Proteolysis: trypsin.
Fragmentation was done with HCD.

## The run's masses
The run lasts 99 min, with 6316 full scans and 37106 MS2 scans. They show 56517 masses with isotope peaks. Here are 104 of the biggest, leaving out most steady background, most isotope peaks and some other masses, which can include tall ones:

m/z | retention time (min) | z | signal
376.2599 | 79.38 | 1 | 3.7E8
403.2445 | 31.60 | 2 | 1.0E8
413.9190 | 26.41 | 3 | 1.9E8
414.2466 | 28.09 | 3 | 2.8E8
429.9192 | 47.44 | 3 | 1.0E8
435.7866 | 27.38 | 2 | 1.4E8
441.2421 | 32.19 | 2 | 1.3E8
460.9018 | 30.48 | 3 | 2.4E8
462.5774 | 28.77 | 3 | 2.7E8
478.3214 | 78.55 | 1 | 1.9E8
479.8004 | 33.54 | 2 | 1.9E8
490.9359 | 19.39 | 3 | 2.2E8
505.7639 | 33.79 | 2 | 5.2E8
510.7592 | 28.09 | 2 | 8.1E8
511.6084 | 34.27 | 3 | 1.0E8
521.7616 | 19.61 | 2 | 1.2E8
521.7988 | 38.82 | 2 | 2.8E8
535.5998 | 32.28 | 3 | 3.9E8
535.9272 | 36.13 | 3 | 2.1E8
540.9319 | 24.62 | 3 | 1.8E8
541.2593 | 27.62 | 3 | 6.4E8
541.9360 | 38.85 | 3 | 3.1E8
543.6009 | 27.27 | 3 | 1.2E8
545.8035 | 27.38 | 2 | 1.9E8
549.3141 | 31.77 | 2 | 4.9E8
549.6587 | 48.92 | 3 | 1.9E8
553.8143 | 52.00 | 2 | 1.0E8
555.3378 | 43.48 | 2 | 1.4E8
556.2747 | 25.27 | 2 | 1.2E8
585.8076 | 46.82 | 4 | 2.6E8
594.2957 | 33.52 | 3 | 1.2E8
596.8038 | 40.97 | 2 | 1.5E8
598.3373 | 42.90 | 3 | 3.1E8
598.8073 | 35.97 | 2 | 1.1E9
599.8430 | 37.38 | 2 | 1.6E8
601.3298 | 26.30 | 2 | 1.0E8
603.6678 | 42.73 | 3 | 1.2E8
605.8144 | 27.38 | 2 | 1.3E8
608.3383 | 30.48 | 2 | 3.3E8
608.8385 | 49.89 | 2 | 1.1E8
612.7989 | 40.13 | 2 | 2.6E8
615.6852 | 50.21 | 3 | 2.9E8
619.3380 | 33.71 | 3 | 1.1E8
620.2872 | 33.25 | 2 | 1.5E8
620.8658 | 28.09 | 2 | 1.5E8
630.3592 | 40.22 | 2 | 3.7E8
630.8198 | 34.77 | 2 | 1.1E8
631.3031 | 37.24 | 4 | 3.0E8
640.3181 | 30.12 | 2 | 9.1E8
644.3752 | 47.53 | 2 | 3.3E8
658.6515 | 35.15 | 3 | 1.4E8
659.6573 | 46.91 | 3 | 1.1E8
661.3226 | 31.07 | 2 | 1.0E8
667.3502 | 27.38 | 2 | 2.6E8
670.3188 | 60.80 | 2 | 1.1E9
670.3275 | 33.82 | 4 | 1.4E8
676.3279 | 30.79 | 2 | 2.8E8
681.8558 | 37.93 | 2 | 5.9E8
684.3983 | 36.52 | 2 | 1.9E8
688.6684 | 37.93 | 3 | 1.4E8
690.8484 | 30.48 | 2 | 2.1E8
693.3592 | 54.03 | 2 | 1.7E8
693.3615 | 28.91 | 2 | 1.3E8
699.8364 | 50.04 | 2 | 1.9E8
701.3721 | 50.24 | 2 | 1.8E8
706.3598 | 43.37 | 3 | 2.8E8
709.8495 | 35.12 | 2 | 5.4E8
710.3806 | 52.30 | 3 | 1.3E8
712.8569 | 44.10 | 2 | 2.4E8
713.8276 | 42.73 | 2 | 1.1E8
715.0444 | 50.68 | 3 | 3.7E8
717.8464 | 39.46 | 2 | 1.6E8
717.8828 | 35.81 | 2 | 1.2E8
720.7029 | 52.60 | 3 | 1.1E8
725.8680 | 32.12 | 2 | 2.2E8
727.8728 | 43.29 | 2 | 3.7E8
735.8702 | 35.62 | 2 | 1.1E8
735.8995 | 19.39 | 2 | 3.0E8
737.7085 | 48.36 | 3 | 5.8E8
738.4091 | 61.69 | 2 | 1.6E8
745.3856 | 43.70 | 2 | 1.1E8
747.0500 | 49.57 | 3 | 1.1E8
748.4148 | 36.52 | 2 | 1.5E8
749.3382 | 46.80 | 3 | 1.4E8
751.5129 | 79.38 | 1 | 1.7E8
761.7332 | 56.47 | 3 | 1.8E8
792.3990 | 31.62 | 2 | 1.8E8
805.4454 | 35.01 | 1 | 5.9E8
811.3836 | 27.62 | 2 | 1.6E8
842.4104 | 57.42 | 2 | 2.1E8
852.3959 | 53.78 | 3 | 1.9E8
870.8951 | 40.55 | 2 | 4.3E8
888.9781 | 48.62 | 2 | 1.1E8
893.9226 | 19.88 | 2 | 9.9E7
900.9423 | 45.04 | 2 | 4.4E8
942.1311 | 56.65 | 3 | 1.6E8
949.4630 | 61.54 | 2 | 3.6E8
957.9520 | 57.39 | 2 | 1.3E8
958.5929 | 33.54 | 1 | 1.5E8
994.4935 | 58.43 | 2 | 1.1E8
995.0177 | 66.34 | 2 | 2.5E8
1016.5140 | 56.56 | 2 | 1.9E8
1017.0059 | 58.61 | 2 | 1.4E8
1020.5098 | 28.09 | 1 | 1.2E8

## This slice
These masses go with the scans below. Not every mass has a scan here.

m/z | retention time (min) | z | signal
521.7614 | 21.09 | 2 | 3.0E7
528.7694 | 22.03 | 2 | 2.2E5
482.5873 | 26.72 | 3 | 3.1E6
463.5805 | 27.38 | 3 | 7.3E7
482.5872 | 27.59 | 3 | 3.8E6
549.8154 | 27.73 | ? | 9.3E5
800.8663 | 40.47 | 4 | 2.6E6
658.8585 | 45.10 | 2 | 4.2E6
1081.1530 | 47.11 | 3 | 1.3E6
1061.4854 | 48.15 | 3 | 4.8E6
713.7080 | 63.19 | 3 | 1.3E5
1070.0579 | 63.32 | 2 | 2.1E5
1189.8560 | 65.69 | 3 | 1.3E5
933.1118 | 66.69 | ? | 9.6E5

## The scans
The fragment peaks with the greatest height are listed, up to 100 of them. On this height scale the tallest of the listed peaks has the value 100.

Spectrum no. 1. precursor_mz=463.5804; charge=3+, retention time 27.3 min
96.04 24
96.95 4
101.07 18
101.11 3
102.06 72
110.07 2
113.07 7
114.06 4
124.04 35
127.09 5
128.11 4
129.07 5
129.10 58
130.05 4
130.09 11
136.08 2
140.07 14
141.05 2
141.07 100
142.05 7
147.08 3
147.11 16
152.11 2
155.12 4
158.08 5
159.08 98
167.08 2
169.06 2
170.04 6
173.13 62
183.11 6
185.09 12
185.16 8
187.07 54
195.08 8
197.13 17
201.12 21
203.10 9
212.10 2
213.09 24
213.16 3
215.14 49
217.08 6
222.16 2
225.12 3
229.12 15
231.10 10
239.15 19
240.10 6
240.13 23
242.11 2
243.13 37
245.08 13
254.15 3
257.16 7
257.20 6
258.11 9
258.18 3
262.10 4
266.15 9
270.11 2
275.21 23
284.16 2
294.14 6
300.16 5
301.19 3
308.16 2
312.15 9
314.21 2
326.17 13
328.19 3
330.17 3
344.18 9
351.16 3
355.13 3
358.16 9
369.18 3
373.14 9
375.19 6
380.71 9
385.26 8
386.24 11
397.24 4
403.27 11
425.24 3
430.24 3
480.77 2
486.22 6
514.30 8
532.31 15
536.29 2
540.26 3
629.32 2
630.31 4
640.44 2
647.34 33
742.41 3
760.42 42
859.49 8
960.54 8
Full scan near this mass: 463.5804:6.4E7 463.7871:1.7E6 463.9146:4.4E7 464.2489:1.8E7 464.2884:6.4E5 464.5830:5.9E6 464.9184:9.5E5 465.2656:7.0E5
Peptide matches:
1. GELETVLDEQKK (confidence 99%)
Explained peaks:
ion	m/z
immonium Q	101.07
immonium K	101.11
immonium E	102.06
y1-18	129.10
y1-17	130.09
y1	147.11
a2	159.08
b2-18	169.06
b2	187.07
y2-18	257.20
y2-17	258.18
y2	275.21
b3	300.16
ETV-18 internal	312.15
TVL internal	314.21
LET-18 internal	326.17
VLD internal	328.19
ETV internal	330.17
LET internal	344.18
DEQ-18 internal	355.13
LDE internal	358.16
DEQ internal	373.14
y6(2+)	380.71
y3-18	385.26
y3-17	386.24
y3	403.27
y7(2+)	430.24
y8(2+)	480.77
LDEQ internal	486.22
y4-18	514.30
y4	532.31
y9-18(2+)	536.29
y5-17	630.31
y5	647.34
y6	760.42
y7	859.49
y8	960.54

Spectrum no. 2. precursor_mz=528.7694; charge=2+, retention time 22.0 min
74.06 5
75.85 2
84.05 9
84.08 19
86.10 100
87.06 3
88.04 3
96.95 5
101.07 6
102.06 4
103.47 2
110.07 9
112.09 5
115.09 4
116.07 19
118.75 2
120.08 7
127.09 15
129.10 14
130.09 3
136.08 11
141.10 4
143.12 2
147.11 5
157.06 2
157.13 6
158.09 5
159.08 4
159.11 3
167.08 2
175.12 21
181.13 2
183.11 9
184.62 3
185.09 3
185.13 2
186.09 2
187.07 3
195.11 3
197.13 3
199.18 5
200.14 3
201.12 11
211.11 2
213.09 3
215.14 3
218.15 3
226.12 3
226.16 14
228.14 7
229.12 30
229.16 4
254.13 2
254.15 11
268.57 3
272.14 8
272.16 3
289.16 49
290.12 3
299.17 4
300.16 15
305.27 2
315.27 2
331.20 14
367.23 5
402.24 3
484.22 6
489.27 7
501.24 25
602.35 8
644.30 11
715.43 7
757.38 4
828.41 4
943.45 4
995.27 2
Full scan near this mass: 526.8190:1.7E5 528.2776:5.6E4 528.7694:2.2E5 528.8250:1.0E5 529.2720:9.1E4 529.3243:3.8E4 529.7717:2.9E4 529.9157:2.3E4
Peptide matches:
1. LDALE[Methyl]PDNR (confidence 90%)
Explained peaks:
ion	m/z
immonium L/I	86.10
immonium N	87.06
immonium D	88.04
immonium R-17	112.09
AL-28 internal	157.13
y1-17	158.09
DA-28 internal	159.08
y1	175.12
PD-28 internal	185.09
AL internal	185.13
DA internal	187.07
a2	201.12
b2-18	211.11
PD internal	213.09
b2	229.12
y2-17	272.14
a3	272.16
y2	289.16
b3	300.16
y4-17	484.22
y4	501.24
y5	644.30
y6	757.38
y7	828.41
y8	943.45

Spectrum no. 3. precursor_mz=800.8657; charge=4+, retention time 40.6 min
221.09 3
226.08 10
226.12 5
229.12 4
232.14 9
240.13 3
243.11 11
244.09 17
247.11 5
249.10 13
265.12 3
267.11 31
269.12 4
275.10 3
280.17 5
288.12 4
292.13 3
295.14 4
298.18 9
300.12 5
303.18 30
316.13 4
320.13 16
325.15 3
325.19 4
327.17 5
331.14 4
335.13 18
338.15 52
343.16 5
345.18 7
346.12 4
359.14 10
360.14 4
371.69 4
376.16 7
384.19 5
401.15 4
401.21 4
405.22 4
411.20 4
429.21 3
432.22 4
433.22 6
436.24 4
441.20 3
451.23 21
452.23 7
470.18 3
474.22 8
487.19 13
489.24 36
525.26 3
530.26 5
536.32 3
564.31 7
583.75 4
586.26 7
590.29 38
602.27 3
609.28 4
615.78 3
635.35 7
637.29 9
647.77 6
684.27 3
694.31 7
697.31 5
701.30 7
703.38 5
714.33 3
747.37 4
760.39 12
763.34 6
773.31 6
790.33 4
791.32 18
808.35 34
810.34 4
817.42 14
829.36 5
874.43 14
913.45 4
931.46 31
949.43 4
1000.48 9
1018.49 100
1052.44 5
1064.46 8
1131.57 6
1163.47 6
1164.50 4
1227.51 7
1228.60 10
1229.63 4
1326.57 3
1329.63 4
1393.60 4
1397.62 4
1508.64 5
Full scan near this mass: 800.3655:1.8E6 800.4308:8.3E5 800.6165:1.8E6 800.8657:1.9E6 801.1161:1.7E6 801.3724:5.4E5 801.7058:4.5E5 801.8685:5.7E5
Peptide matches:
1. KTDEYGNPM[Oxidation]NQVDQYGNPISGGGGLTGEAGR with an M+2 precursor (confidence 90%)
2. KTDEYGNPM[Oxidation]NQVDQYGN[Deamidated]PISGGGGLTGEAGR with an M+1 precursor (confidence 5%)
Explained peaks (top candidate):
ion	m/z
YG internal	221.09
y2	232.14
NQ internal	243.11
DQ internal	244.09
GNP internal	269.12
PIS-18 internal	280.17
TGE internal	288.12
QY internal	292.13
PIS internal	298.18
y3	303.18
NPI internal	325.19
b3-18	327.17
YGN internal	335.13
QVD internal	343.16
b3	345.18
TDE internal	346.12
NPM[Oxidation] internal	359.14
y8-18(2+)	371.69
y10-17(2+)	429.21
y4	432.22
b4	474.22
PM[Oxidation]NQ internal	487.19
y5	489.24
b10(2+)	583.75
PM[Oxidation]NQV internal	586.26
y6	590.29
b5	637.29
b11(2+)	647.77
b6	694.31
b12(2+)	697.31
PM[Oxidation]NQVD internal	701.30
y7	703.38
y8	760.39
b7-18	790.33
b7-17	791.32
b7	808.35
b14-17(2+)	810.34
y9	817.42
y10	874.43
y11-18	913.45
y11	931.46
y12-18	1000.48
y12	1018.49
b9	1052.44
y13	1131.57
b12	1393.60
b13	1508.64

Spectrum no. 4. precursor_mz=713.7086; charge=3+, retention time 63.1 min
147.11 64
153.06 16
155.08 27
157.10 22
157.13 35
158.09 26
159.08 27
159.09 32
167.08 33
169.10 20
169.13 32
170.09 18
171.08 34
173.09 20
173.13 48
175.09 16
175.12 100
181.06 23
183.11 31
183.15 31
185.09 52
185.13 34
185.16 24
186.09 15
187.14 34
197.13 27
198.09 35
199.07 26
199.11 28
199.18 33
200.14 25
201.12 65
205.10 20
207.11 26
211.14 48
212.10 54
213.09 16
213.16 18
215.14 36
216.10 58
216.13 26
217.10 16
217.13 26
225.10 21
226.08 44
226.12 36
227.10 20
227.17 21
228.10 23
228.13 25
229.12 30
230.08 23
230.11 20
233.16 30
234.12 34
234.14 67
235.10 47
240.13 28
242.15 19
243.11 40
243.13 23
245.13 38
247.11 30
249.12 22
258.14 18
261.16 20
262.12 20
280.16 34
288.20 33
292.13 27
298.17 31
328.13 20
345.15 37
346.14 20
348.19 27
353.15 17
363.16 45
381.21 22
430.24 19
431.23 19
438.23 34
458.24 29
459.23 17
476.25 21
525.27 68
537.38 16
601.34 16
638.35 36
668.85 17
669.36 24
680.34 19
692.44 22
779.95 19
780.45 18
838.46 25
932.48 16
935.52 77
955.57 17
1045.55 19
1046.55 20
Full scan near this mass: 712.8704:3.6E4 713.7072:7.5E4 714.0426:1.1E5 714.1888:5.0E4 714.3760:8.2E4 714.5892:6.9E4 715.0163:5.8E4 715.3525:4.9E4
Peptide matches:
1. QSFLLSGTQNQPSLLSGFSK (confidence 99%)
Explained peaks:
ion	m/z
y1	147.11
b2-18	198.09
b2-17	199.07
b2	216.10
y2-18	216.13
y2	234.14
LSG-18 internal	240.13
LSG internal	258.14
PSL-18 internal	280.16
SGF internal	292.13
PSL internal	298.17
b3-18	345.15
b3-17	346.14
SFL internal	348.19
b3	363.16
y3	381.21
y4	438.23
b4-18	458.24
b4	476.25
y5	525.27
y6	638.35
y8	838.46
y9	935.52
y10-17	1046.55

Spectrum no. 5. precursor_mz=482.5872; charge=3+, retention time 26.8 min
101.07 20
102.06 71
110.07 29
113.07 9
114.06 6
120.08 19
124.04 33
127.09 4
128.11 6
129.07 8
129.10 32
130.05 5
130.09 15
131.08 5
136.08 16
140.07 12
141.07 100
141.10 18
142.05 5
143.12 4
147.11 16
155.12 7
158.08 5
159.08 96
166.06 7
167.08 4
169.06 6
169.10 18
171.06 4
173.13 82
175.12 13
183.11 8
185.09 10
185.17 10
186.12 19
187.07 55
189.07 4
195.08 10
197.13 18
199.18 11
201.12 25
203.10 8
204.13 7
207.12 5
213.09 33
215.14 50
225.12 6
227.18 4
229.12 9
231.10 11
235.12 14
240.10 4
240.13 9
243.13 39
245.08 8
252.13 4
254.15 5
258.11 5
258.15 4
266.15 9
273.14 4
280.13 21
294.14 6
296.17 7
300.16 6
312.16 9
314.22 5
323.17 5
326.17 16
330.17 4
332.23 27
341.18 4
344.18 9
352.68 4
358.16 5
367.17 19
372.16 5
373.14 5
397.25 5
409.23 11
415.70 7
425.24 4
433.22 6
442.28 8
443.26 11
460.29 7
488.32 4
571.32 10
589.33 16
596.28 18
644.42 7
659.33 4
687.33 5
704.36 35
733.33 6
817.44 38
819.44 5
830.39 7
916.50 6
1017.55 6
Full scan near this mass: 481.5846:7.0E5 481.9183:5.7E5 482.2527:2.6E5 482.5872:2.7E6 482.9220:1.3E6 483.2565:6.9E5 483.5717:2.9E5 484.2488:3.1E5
Relative to scan 1, this peptide measures about 57.02 Da heavier. Recurring here: scan 1's b2, b3 and y1. Shifted by that mass: scan 1's y2 to 332.23, y3 to 460.29, y4 to 589.33, y5 to 704.36, y6 to 817.44.
Peptide matches:
1. GELETVLDEQK[Carbamidomethyl]K (confidence 75%)
Explained peaks:
ion	m/z
immonium Q	101.07
immonium E	102.06
y1-18	129.10
y1-17	130.09
y1	147.11
a2	159.08
b2-18	169.06
b2	187.07
b3	300.16
ETV-18 internal	312.16
y2-18	314.22
LET-18 internal	326.17
ETV internal	330.17
y2	332.23
LET internal	344.18
y5(2+)	352.68
LDE internal	358.16
DEQ internal	373.14
y6(2+)	409.23
y3-18	442.28
y3-17	443.26
y3	460.29
y4-18	571.32
y4	589.33
y5-17	687.33
y5	704.36
y6	817.44
y7	916.50
y8	1017.55

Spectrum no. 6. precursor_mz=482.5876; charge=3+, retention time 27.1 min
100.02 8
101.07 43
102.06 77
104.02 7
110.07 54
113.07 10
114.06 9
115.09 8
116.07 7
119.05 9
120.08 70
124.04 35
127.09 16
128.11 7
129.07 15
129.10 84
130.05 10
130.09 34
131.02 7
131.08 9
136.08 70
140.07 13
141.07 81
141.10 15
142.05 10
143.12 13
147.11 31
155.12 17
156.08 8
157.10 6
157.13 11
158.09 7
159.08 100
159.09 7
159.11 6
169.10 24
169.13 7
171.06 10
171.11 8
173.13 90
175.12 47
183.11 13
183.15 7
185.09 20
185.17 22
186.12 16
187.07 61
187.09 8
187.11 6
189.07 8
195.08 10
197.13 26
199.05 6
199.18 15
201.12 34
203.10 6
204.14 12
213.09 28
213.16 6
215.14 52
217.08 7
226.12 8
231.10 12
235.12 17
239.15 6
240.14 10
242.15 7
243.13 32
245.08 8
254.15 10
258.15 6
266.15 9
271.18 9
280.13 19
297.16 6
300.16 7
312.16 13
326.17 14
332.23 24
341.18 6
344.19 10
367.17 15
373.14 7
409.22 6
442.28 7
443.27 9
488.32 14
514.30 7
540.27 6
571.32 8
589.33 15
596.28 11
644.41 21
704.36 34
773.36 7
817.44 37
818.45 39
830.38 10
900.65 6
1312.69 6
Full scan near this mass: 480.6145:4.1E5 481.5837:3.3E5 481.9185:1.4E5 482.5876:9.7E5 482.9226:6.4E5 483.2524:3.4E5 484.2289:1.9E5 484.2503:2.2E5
Against scan 1, this peptide measures about 57.02 Da heavier. The peaks in common include scan 1's b2, b3 and y1. Moved by the same mass, divided by the ion's charge: that scan's y2 to 332.23, y4 to 589.33, y5 to 704.36, y6 to 817.44, y6(2+) to 409.22.
Peptide matches:
1. GELETVLDEQK[Carbamidomethyl]K (confidence 75%)
Explained peaks:
ion	m/z
immonium Q	101.07
immonium E	102.06
y1-18	129.10
y1-17	130.09
y1	147.11
a2	159.08
b2	187.07
b3	300.16
y2	332.23
y6(2+)	409.22
y3-18	442.28
y3-17	443.27
y4-18	571.32
y4	589.33
y5	704.36
y6	817.44

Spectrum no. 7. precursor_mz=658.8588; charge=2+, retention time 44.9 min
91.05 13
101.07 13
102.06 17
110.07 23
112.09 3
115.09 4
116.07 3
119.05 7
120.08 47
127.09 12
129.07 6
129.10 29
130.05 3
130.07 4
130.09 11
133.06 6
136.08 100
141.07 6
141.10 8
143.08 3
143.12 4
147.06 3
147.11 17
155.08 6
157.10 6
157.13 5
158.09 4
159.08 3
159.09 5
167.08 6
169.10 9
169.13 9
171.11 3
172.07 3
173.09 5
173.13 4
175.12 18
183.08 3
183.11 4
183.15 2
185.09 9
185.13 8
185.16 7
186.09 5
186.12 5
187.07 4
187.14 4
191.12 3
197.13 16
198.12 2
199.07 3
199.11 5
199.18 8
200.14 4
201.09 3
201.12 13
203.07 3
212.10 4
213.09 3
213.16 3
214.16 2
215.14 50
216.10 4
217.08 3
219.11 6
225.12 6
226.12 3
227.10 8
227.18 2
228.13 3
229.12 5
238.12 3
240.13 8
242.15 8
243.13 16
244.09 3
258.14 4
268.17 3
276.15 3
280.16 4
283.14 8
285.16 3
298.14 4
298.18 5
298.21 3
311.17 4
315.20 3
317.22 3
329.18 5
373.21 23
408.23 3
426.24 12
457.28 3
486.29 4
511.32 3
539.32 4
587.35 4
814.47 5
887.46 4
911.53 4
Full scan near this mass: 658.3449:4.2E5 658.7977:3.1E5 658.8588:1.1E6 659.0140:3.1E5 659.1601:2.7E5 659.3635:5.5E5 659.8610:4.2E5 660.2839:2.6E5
Peptide matches:
1. ELYPSLQLPEK (confidence 99%)
Explained peaks:
ion	m/z
immonium Q	101.07
a1	102.06
y1-18	129.10
y1-17	130.09
immonium Y	136.08
y1	147.11
a2	215.14
b2-18	225.12
b2	243.13
y2-18	258.14
y2	276.15
PSL-18 internal	280.16
PSL internal	298.18
SLQ-18 internal	311.17
SLQ internal	329.18
y3	373.21
PSLQ internal	426.24
y4	486.29
PSLQL internal	539.32
y7	814.47
y8	911.53

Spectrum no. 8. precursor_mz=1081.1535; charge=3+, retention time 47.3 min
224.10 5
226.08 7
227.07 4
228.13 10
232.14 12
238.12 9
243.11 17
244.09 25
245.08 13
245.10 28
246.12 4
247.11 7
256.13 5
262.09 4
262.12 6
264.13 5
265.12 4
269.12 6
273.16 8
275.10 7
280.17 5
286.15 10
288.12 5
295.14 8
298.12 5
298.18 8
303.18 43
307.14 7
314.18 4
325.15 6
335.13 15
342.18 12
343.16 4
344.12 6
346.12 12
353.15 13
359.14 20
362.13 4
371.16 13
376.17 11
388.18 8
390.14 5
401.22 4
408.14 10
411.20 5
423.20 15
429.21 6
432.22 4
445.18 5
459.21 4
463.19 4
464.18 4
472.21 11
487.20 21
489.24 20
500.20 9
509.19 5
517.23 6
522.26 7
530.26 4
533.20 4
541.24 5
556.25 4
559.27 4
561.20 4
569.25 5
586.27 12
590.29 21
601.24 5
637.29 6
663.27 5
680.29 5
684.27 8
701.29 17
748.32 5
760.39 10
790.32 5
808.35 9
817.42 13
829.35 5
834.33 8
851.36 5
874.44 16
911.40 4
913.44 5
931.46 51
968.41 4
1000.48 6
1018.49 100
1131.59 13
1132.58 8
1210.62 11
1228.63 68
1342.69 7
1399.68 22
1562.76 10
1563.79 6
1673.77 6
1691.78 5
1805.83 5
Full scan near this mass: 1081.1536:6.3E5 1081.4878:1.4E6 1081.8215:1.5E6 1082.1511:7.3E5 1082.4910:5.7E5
Peptide matches:
1. [Carbamyl]-KTDEYGNPM[Oxidation]NQVDQYGNPISGGGGLTGEAGR (confidence 45%)
2. K[Carbamyl]TDEYGNPM[Oxidation]NQVDQYGNPISGGGGLTGEAGR (confidence 40%)
Explained peaks (top candidate):
ion	m/z
DE-18 internal	227.07
QV internal	228.13
y2	232.14
NQ internal	243.11
DQ internal	244.09
DE internal	245.08
PM[Oxidation] internal	245.10
b2-17	256.13
M[Oxidation]N internal	262.09
GNP internal	269.12
b2	273.16
PIS-18 internal	280.17
y3-17	286.15
TGE internal	288.12
PIS internal	298.18
y3	303.18
YGN internal	335.13
NQV internal	342.18
QVD internal	343.16
TDE internal	346.12
b3-17	371.16
b3	388.18
DEY internal	408.14
y10-17(2+)	429.21
y4	432.22
EYGN internal	464.18
y5-17	472.21
PM[Oxidation]NQ internal	487.20
y5	489.24
b4-17	500.20
TDEY internal	509.19
b4	517.23
PM[Oxidation]NQV internal	586.27
y6	590.29
b5-17	663.27
b5	680.29
PM[Oxidation]NQVD internal	701.29
y8	760.39
y9	817.42
b7-17	834.33
b7	851.36
y10	874.44
y11-18	913.44
y11	931.46
y12-18	1000.48
y12	1018.49
y13	1131.59
y14-18	1210.62
y14	1228.63
y15	1342.69
y16	1399.68
y17	1562.76
y18-17	1673.77
y19	1805.83

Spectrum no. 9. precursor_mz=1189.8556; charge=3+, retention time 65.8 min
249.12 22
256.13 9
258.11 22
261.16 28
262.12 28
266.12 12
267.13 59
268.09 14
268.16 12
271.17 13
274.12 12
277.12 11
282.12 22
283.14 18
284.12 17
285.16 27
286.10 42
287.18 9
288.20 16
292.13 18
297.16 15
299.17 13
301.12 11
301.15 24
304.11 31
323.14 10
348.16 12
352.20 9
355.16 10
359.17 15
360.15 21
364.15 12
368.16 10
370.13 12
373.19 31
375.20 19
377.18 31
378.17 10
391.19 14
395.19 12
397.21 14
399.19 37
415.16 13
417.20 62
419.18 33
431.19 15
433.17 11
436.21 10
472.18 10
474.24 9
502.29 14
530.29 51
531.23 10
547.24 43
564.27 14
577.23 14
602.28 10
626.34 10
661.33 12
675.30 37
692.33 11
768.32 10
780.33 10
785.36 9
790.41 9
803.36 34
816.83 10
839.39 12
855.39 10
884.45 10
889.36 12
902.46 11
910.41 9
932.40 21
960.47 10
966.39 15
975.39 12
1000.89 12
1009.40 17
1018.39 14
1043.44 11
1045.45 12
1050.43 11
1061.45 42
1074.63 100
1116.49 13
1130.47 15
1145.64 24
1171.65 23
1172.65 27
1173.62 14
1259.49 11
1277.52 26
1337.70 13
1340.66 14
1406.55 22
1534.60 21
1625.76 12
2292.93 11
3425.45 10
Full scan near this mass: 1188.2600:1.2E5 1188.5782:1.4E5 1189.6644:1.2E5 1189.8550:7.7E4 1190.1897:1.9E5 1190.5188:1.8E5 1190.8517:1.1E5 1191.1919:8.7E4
Peptide matches:
1. SGHHQQQEESEEQNEGNSVLSGFSSEFLAQTF (confidence 90%)
Explained peaks:
ion	m/z
y2-18	249.12
y2	267.13
b5(2+)	274.12
b3	282.12
NSV-18 internal	283.14
SSE-18 internal	286.10
SGF internal	292.13
NEG internal	301.12
NSV internal	301.15
SSE internal	304.11
SEF internal	364.15
y3-18	377.18
y3-17	378.17
a4	391.19
y3	395.19
NEGN internal	415.16
b4	419.18
b9(2+)	531.23
b5	547.24
b6	675.30
b7	803.36
b15(2+)	889.36
b8	932.40
b17-17(2+)	966.39
b18-18(2+)	1009.40
b18(2+)	1018.39
b9-18	1043.44
b9	1061.45
b10-18	1130.47
b11-18	1259.49
b11	1277.52
b12	1406.55
b13	1534.60

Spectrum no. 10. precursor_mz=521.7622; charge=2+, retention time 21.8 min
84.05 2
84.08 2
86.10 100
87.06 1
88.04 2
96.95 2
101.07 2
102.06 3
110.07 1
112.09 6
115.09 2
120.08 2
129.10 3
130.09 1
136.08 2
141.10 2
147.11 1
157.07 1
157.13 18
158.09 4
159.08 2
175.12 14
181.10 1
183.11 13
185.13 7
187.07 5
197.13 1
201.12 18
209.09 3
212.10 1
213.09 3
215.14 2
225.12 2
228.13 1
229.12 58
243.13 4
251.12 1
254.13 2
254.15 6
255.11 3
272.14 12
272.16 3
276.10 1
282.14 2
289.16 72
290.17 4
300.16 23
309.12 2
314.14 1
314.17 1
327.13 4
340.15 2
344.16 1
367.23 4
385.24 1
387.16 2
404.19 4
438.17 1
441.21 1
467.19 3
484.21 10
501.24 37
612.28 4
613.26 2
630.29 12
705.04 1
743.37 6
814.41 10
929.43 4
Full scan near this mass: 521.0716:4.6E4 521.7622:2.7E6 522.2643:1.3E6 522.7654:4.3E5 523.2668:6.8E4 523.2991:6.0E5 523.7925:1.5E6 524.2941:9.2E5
Against scan 2, this peptide measures about 14.01 Da lighter. Recurring here: that scan's b2, b3, y1, y2 and y4. Shifted by that mass: scan 2's y5 to 630.29, y6 to 743.37, y7 to 814.41, y8 to 929.43.
Peptide matches:
1. LDALEPDNR (confidence 99%)
Explained peaks:
ion	m/z
immonium E-18	84.05
immonium L/I	86.10
immonium N	87.06
immonium D	88.04
immonium E	102.06
immonium R-17	112.09
AL-28 internal	157.13
y1-17	158.09
DA-28 internal	159.08
y1	175.12
AL internal	185.13
DA internal	187.07
a2	201.12
PD internal	213.09
LE-28 internal	215.14
LE-18 internal	225.12
b2	229.12
LE internal	243.13
y4(2+)	251.12
y2-17	272.14
a3	272.16
b3-18	282.14
y2	289.16
b3	300.16
ALE internal	314.17
PDN internal	327.13
y3-17	387.16
y3	404.19
y4-17	484.21
y4	501.24
y5-18	612.28
y5-17	613.26
y5	630.29
y6	743.37
y7	814.41
y8	929.43

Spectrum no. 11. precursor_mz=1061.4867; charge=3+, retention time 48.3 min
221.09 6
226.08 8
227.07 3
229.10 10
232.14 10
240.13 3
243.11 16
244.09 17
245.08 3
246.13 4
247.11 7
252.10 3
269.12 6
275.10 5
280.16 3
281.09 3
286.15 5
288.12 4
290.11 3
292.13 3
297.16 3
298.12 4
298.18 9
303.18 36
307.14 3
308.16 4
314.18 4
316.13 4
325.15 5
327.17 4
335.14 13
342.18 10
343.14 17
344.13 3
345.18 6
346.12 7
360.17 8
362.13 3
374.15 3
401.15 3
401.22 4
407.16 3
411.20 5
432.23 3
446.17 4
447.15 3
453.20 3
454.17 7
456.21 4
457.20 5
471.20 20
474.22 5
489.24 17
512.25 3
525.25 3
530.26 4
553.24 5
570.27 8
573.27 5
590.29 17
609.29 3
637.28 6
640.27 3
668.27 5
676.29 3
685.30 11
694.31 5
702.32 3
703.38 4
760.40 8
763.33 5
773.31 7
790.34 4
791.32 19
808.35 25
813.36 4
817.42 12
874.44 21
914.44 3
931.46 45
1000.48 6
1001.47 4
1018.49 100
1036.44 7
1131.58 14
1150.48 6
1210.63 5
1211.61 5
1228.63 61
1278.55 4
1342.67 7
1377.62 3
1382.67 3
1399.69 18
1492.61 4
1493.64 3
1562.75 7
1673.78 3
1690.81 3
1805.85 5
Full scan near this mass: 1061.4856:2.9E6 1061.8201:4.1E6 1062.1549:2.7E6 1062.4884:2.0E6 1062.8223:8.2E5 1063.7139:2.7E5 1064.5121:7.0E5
Peptide matches:
1. KTDEYGNPMNQVDQYGNPISGGGGLTGEAGR (confidence 99%)
Explained peaks:
ion	m/z
YG internal	221.09
DE-18 internal	227.07
b4-17(2+)	229.10
y2	232.14
NQ internal	243.11
DQ internal	244.09
DE internal	245.08
GNP internal	269.12
PIS-18 internal	280.16
y3-17	286.15
TGE internal	288.12
QY internal	292.13
PIS internal	298.18
y3	303.18
b3-18	327.17
YGN internal	335.14
NQV internal	342.18
b3	345.18
TDE internal	346.12
MNQ internal	374.15
DQY internal	407.16
y4	432.23
b8(2+)	453.20
b4-18	456.21
NQVD internal	457.20
PMNQ internal	471.20
b4	474.22
y5	489.24
PMNQV internal	570.27
y6-17	573.27
y6	590.29
a5	609.29
b5	637.28
b6-18	676.29
PMNQVD internal	685.30
b6	694.31
y7	703.38
y8	760.40
b7-18	790.34
b7-17	791.32
b7	808.35
y9	817.42
y10	874.44
y11-17	914.44
y11	931.46
y12-18	1000.48
y12-17	1001.47
y12	1018.49
b9	1036.44
y13	1131.58
b10	1150.48
y14-18	1210.63
y14-17	1211.61
y14	1228.63
b11	1278.55
y15	1342.67
b12	1377.62
y16-17	1382.67
y16	1399.69
y17	1562.75
y18-17	1673.78
y18	1690.81
y19	1805.85

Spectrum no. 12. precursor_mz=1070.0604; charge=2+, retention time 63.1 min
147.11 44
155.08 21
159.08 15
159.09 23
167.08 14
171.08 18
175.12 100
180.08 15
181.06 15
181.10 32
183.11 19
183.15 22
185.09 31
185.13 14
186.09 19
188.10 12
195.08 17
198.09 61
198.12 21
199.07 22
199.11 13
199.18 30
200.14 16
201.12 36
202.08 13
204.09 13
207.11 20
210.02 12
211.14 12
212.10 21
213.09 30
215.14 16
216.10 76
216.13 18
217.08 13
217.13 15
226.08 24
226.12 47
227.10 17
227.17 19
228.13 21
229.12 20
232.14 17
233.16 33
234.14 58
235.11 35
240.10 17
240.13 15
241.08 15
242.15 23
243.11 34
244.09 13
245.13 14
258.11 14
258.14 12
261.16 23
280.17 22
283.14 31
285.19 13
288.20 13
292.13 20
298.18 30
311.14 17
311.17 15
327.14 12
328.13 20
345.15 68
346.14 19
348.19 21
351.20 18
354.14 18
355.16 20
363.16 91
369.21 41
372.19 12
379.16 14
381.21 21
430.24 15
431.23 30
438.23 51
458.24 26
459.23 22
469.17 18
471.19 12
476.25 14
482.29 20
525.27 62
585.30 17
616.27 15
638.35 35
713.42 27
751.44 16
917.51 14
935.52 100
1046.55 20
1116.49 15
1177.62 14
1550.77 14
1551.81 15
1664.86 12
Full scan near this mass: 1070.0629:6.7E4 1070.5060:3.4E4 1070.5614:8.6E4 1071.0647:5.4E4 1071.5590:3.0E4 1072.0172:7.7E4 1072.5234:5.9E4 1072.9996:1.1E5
Same neutral mass as scan 4, at another charge and at about the same time. Recurring here: scan 4's b4, y1, y2, y3, y4, y5, y6 and y9.
Peptide matches:
1. QSFLLSGTQNQPSLLSGFSK (confidence 99%)
Explained peaks:
ion	m/z
y1	147.11
a2	188.10
b2-18	198.09
b2-17	199.07
b2	216.10
y2-18	216.13
y2	234.14
LSG-18 internal	240.13
LSG internal	258.14
PSL-18 internal	280.17
SGF internal	292.13
PSL internal	298.18
b3-18	345.15
b3-17	346.14
SFL internal	348.19
b3	363.16
SGFS internal	379.16
y3	381.21
y4	438.23
b4-18	458.24
b4-17	459.23
b4	476.25
y5	525.27
y6	638.35
y7	751.44
y9-18	917.51
y9	935.52
y10-17	1046.55
y11	1177.62
y15	1550.77

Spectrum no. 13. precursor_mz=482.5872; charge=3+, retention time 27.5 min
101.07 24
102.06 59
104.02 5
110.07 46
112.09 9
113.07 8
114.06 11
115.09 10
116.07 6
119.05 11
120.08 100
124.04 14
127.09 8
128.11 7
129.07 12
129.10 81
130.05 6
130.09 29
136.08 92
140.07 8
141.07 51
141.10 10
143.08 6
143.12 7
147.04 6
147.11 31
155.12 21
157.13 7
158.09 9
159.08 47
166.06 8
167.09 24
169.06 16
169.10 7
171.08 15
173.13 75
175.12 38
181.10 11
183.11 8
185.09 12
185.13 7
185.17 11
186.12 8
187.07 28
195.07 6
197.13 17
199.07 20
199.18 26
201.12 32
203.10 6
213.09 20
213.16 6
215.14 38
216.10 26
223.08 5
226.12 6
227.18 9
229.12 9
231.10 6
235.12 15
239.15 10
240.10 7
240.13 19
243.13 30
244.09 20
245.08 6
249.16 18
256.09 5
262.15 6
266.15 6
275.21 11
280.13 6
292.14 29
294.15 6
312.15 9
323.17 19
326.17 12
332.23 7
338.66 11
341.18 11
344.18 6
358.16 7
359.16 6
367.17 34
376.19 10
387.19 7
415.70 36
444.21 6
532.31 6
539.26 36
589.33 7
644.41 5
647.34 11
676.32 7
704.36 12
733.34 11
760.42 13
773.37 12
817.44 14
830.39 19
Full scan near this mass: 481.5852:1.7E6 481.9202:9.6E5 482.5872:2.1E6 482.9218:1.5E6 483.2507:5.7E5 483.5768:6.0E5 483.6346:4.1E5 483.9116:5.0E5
Peptide matches:
1. GELETVLDEQK[Carbamidomethyl]K (confidence 25%)
2. GELETVLDE[Carbamidomethyl]QKK (confidence 5%)
Explained peaks (top candidate):
ion	m/z
immonium Q	101.07
immonium E	102.06
y1-18	129.10
y1-17	130.09
y1	147.11
a2	159.08
b2-18	169.06
b2	187.07
y2	332.23
y4	589.33
y5	704.36
y6	817.44

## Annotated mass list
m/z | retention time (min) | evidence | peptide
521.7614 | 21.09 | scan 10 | LDALEPDNR
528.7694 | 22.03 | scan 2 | LDALE[Methyl]PDNR
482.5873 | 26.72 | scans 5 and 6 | GELETVLDEQK[Carbamidomethyl]K (uncertain)
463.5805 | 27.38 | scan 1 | GELETVLDEQKK
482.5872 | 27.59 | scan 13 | GELETVLDEQK[Carbamidomethyl]K (only a guess)
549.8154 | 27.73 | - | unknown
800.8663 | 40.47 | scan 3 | KTDEYGNPM[Oxidation]NQVDQYGNPISGGGGLTGEAGR with an M+2 precursor
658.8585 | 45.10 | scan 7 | ELYPSLQLPEK
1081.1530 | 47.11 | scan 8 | [Carbamyl]-KTDEYGNPM[Oxidation]NQVDQYGNPISGGGGLTGEAGR (site uncertain)
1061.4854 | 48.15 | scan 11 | KTDEYGNPMNQVDQYGNPISGGGGLTGEAGR
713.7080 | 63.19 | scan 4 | QSFLLSGTQNQPSLLSGFSK
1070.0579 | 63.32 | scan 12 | QSFLLSGTQNQPSLLSGFSK
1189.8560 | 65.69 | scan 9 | SGHHQQQEESEEQNEGNSVLSGFSSEFLAQTF
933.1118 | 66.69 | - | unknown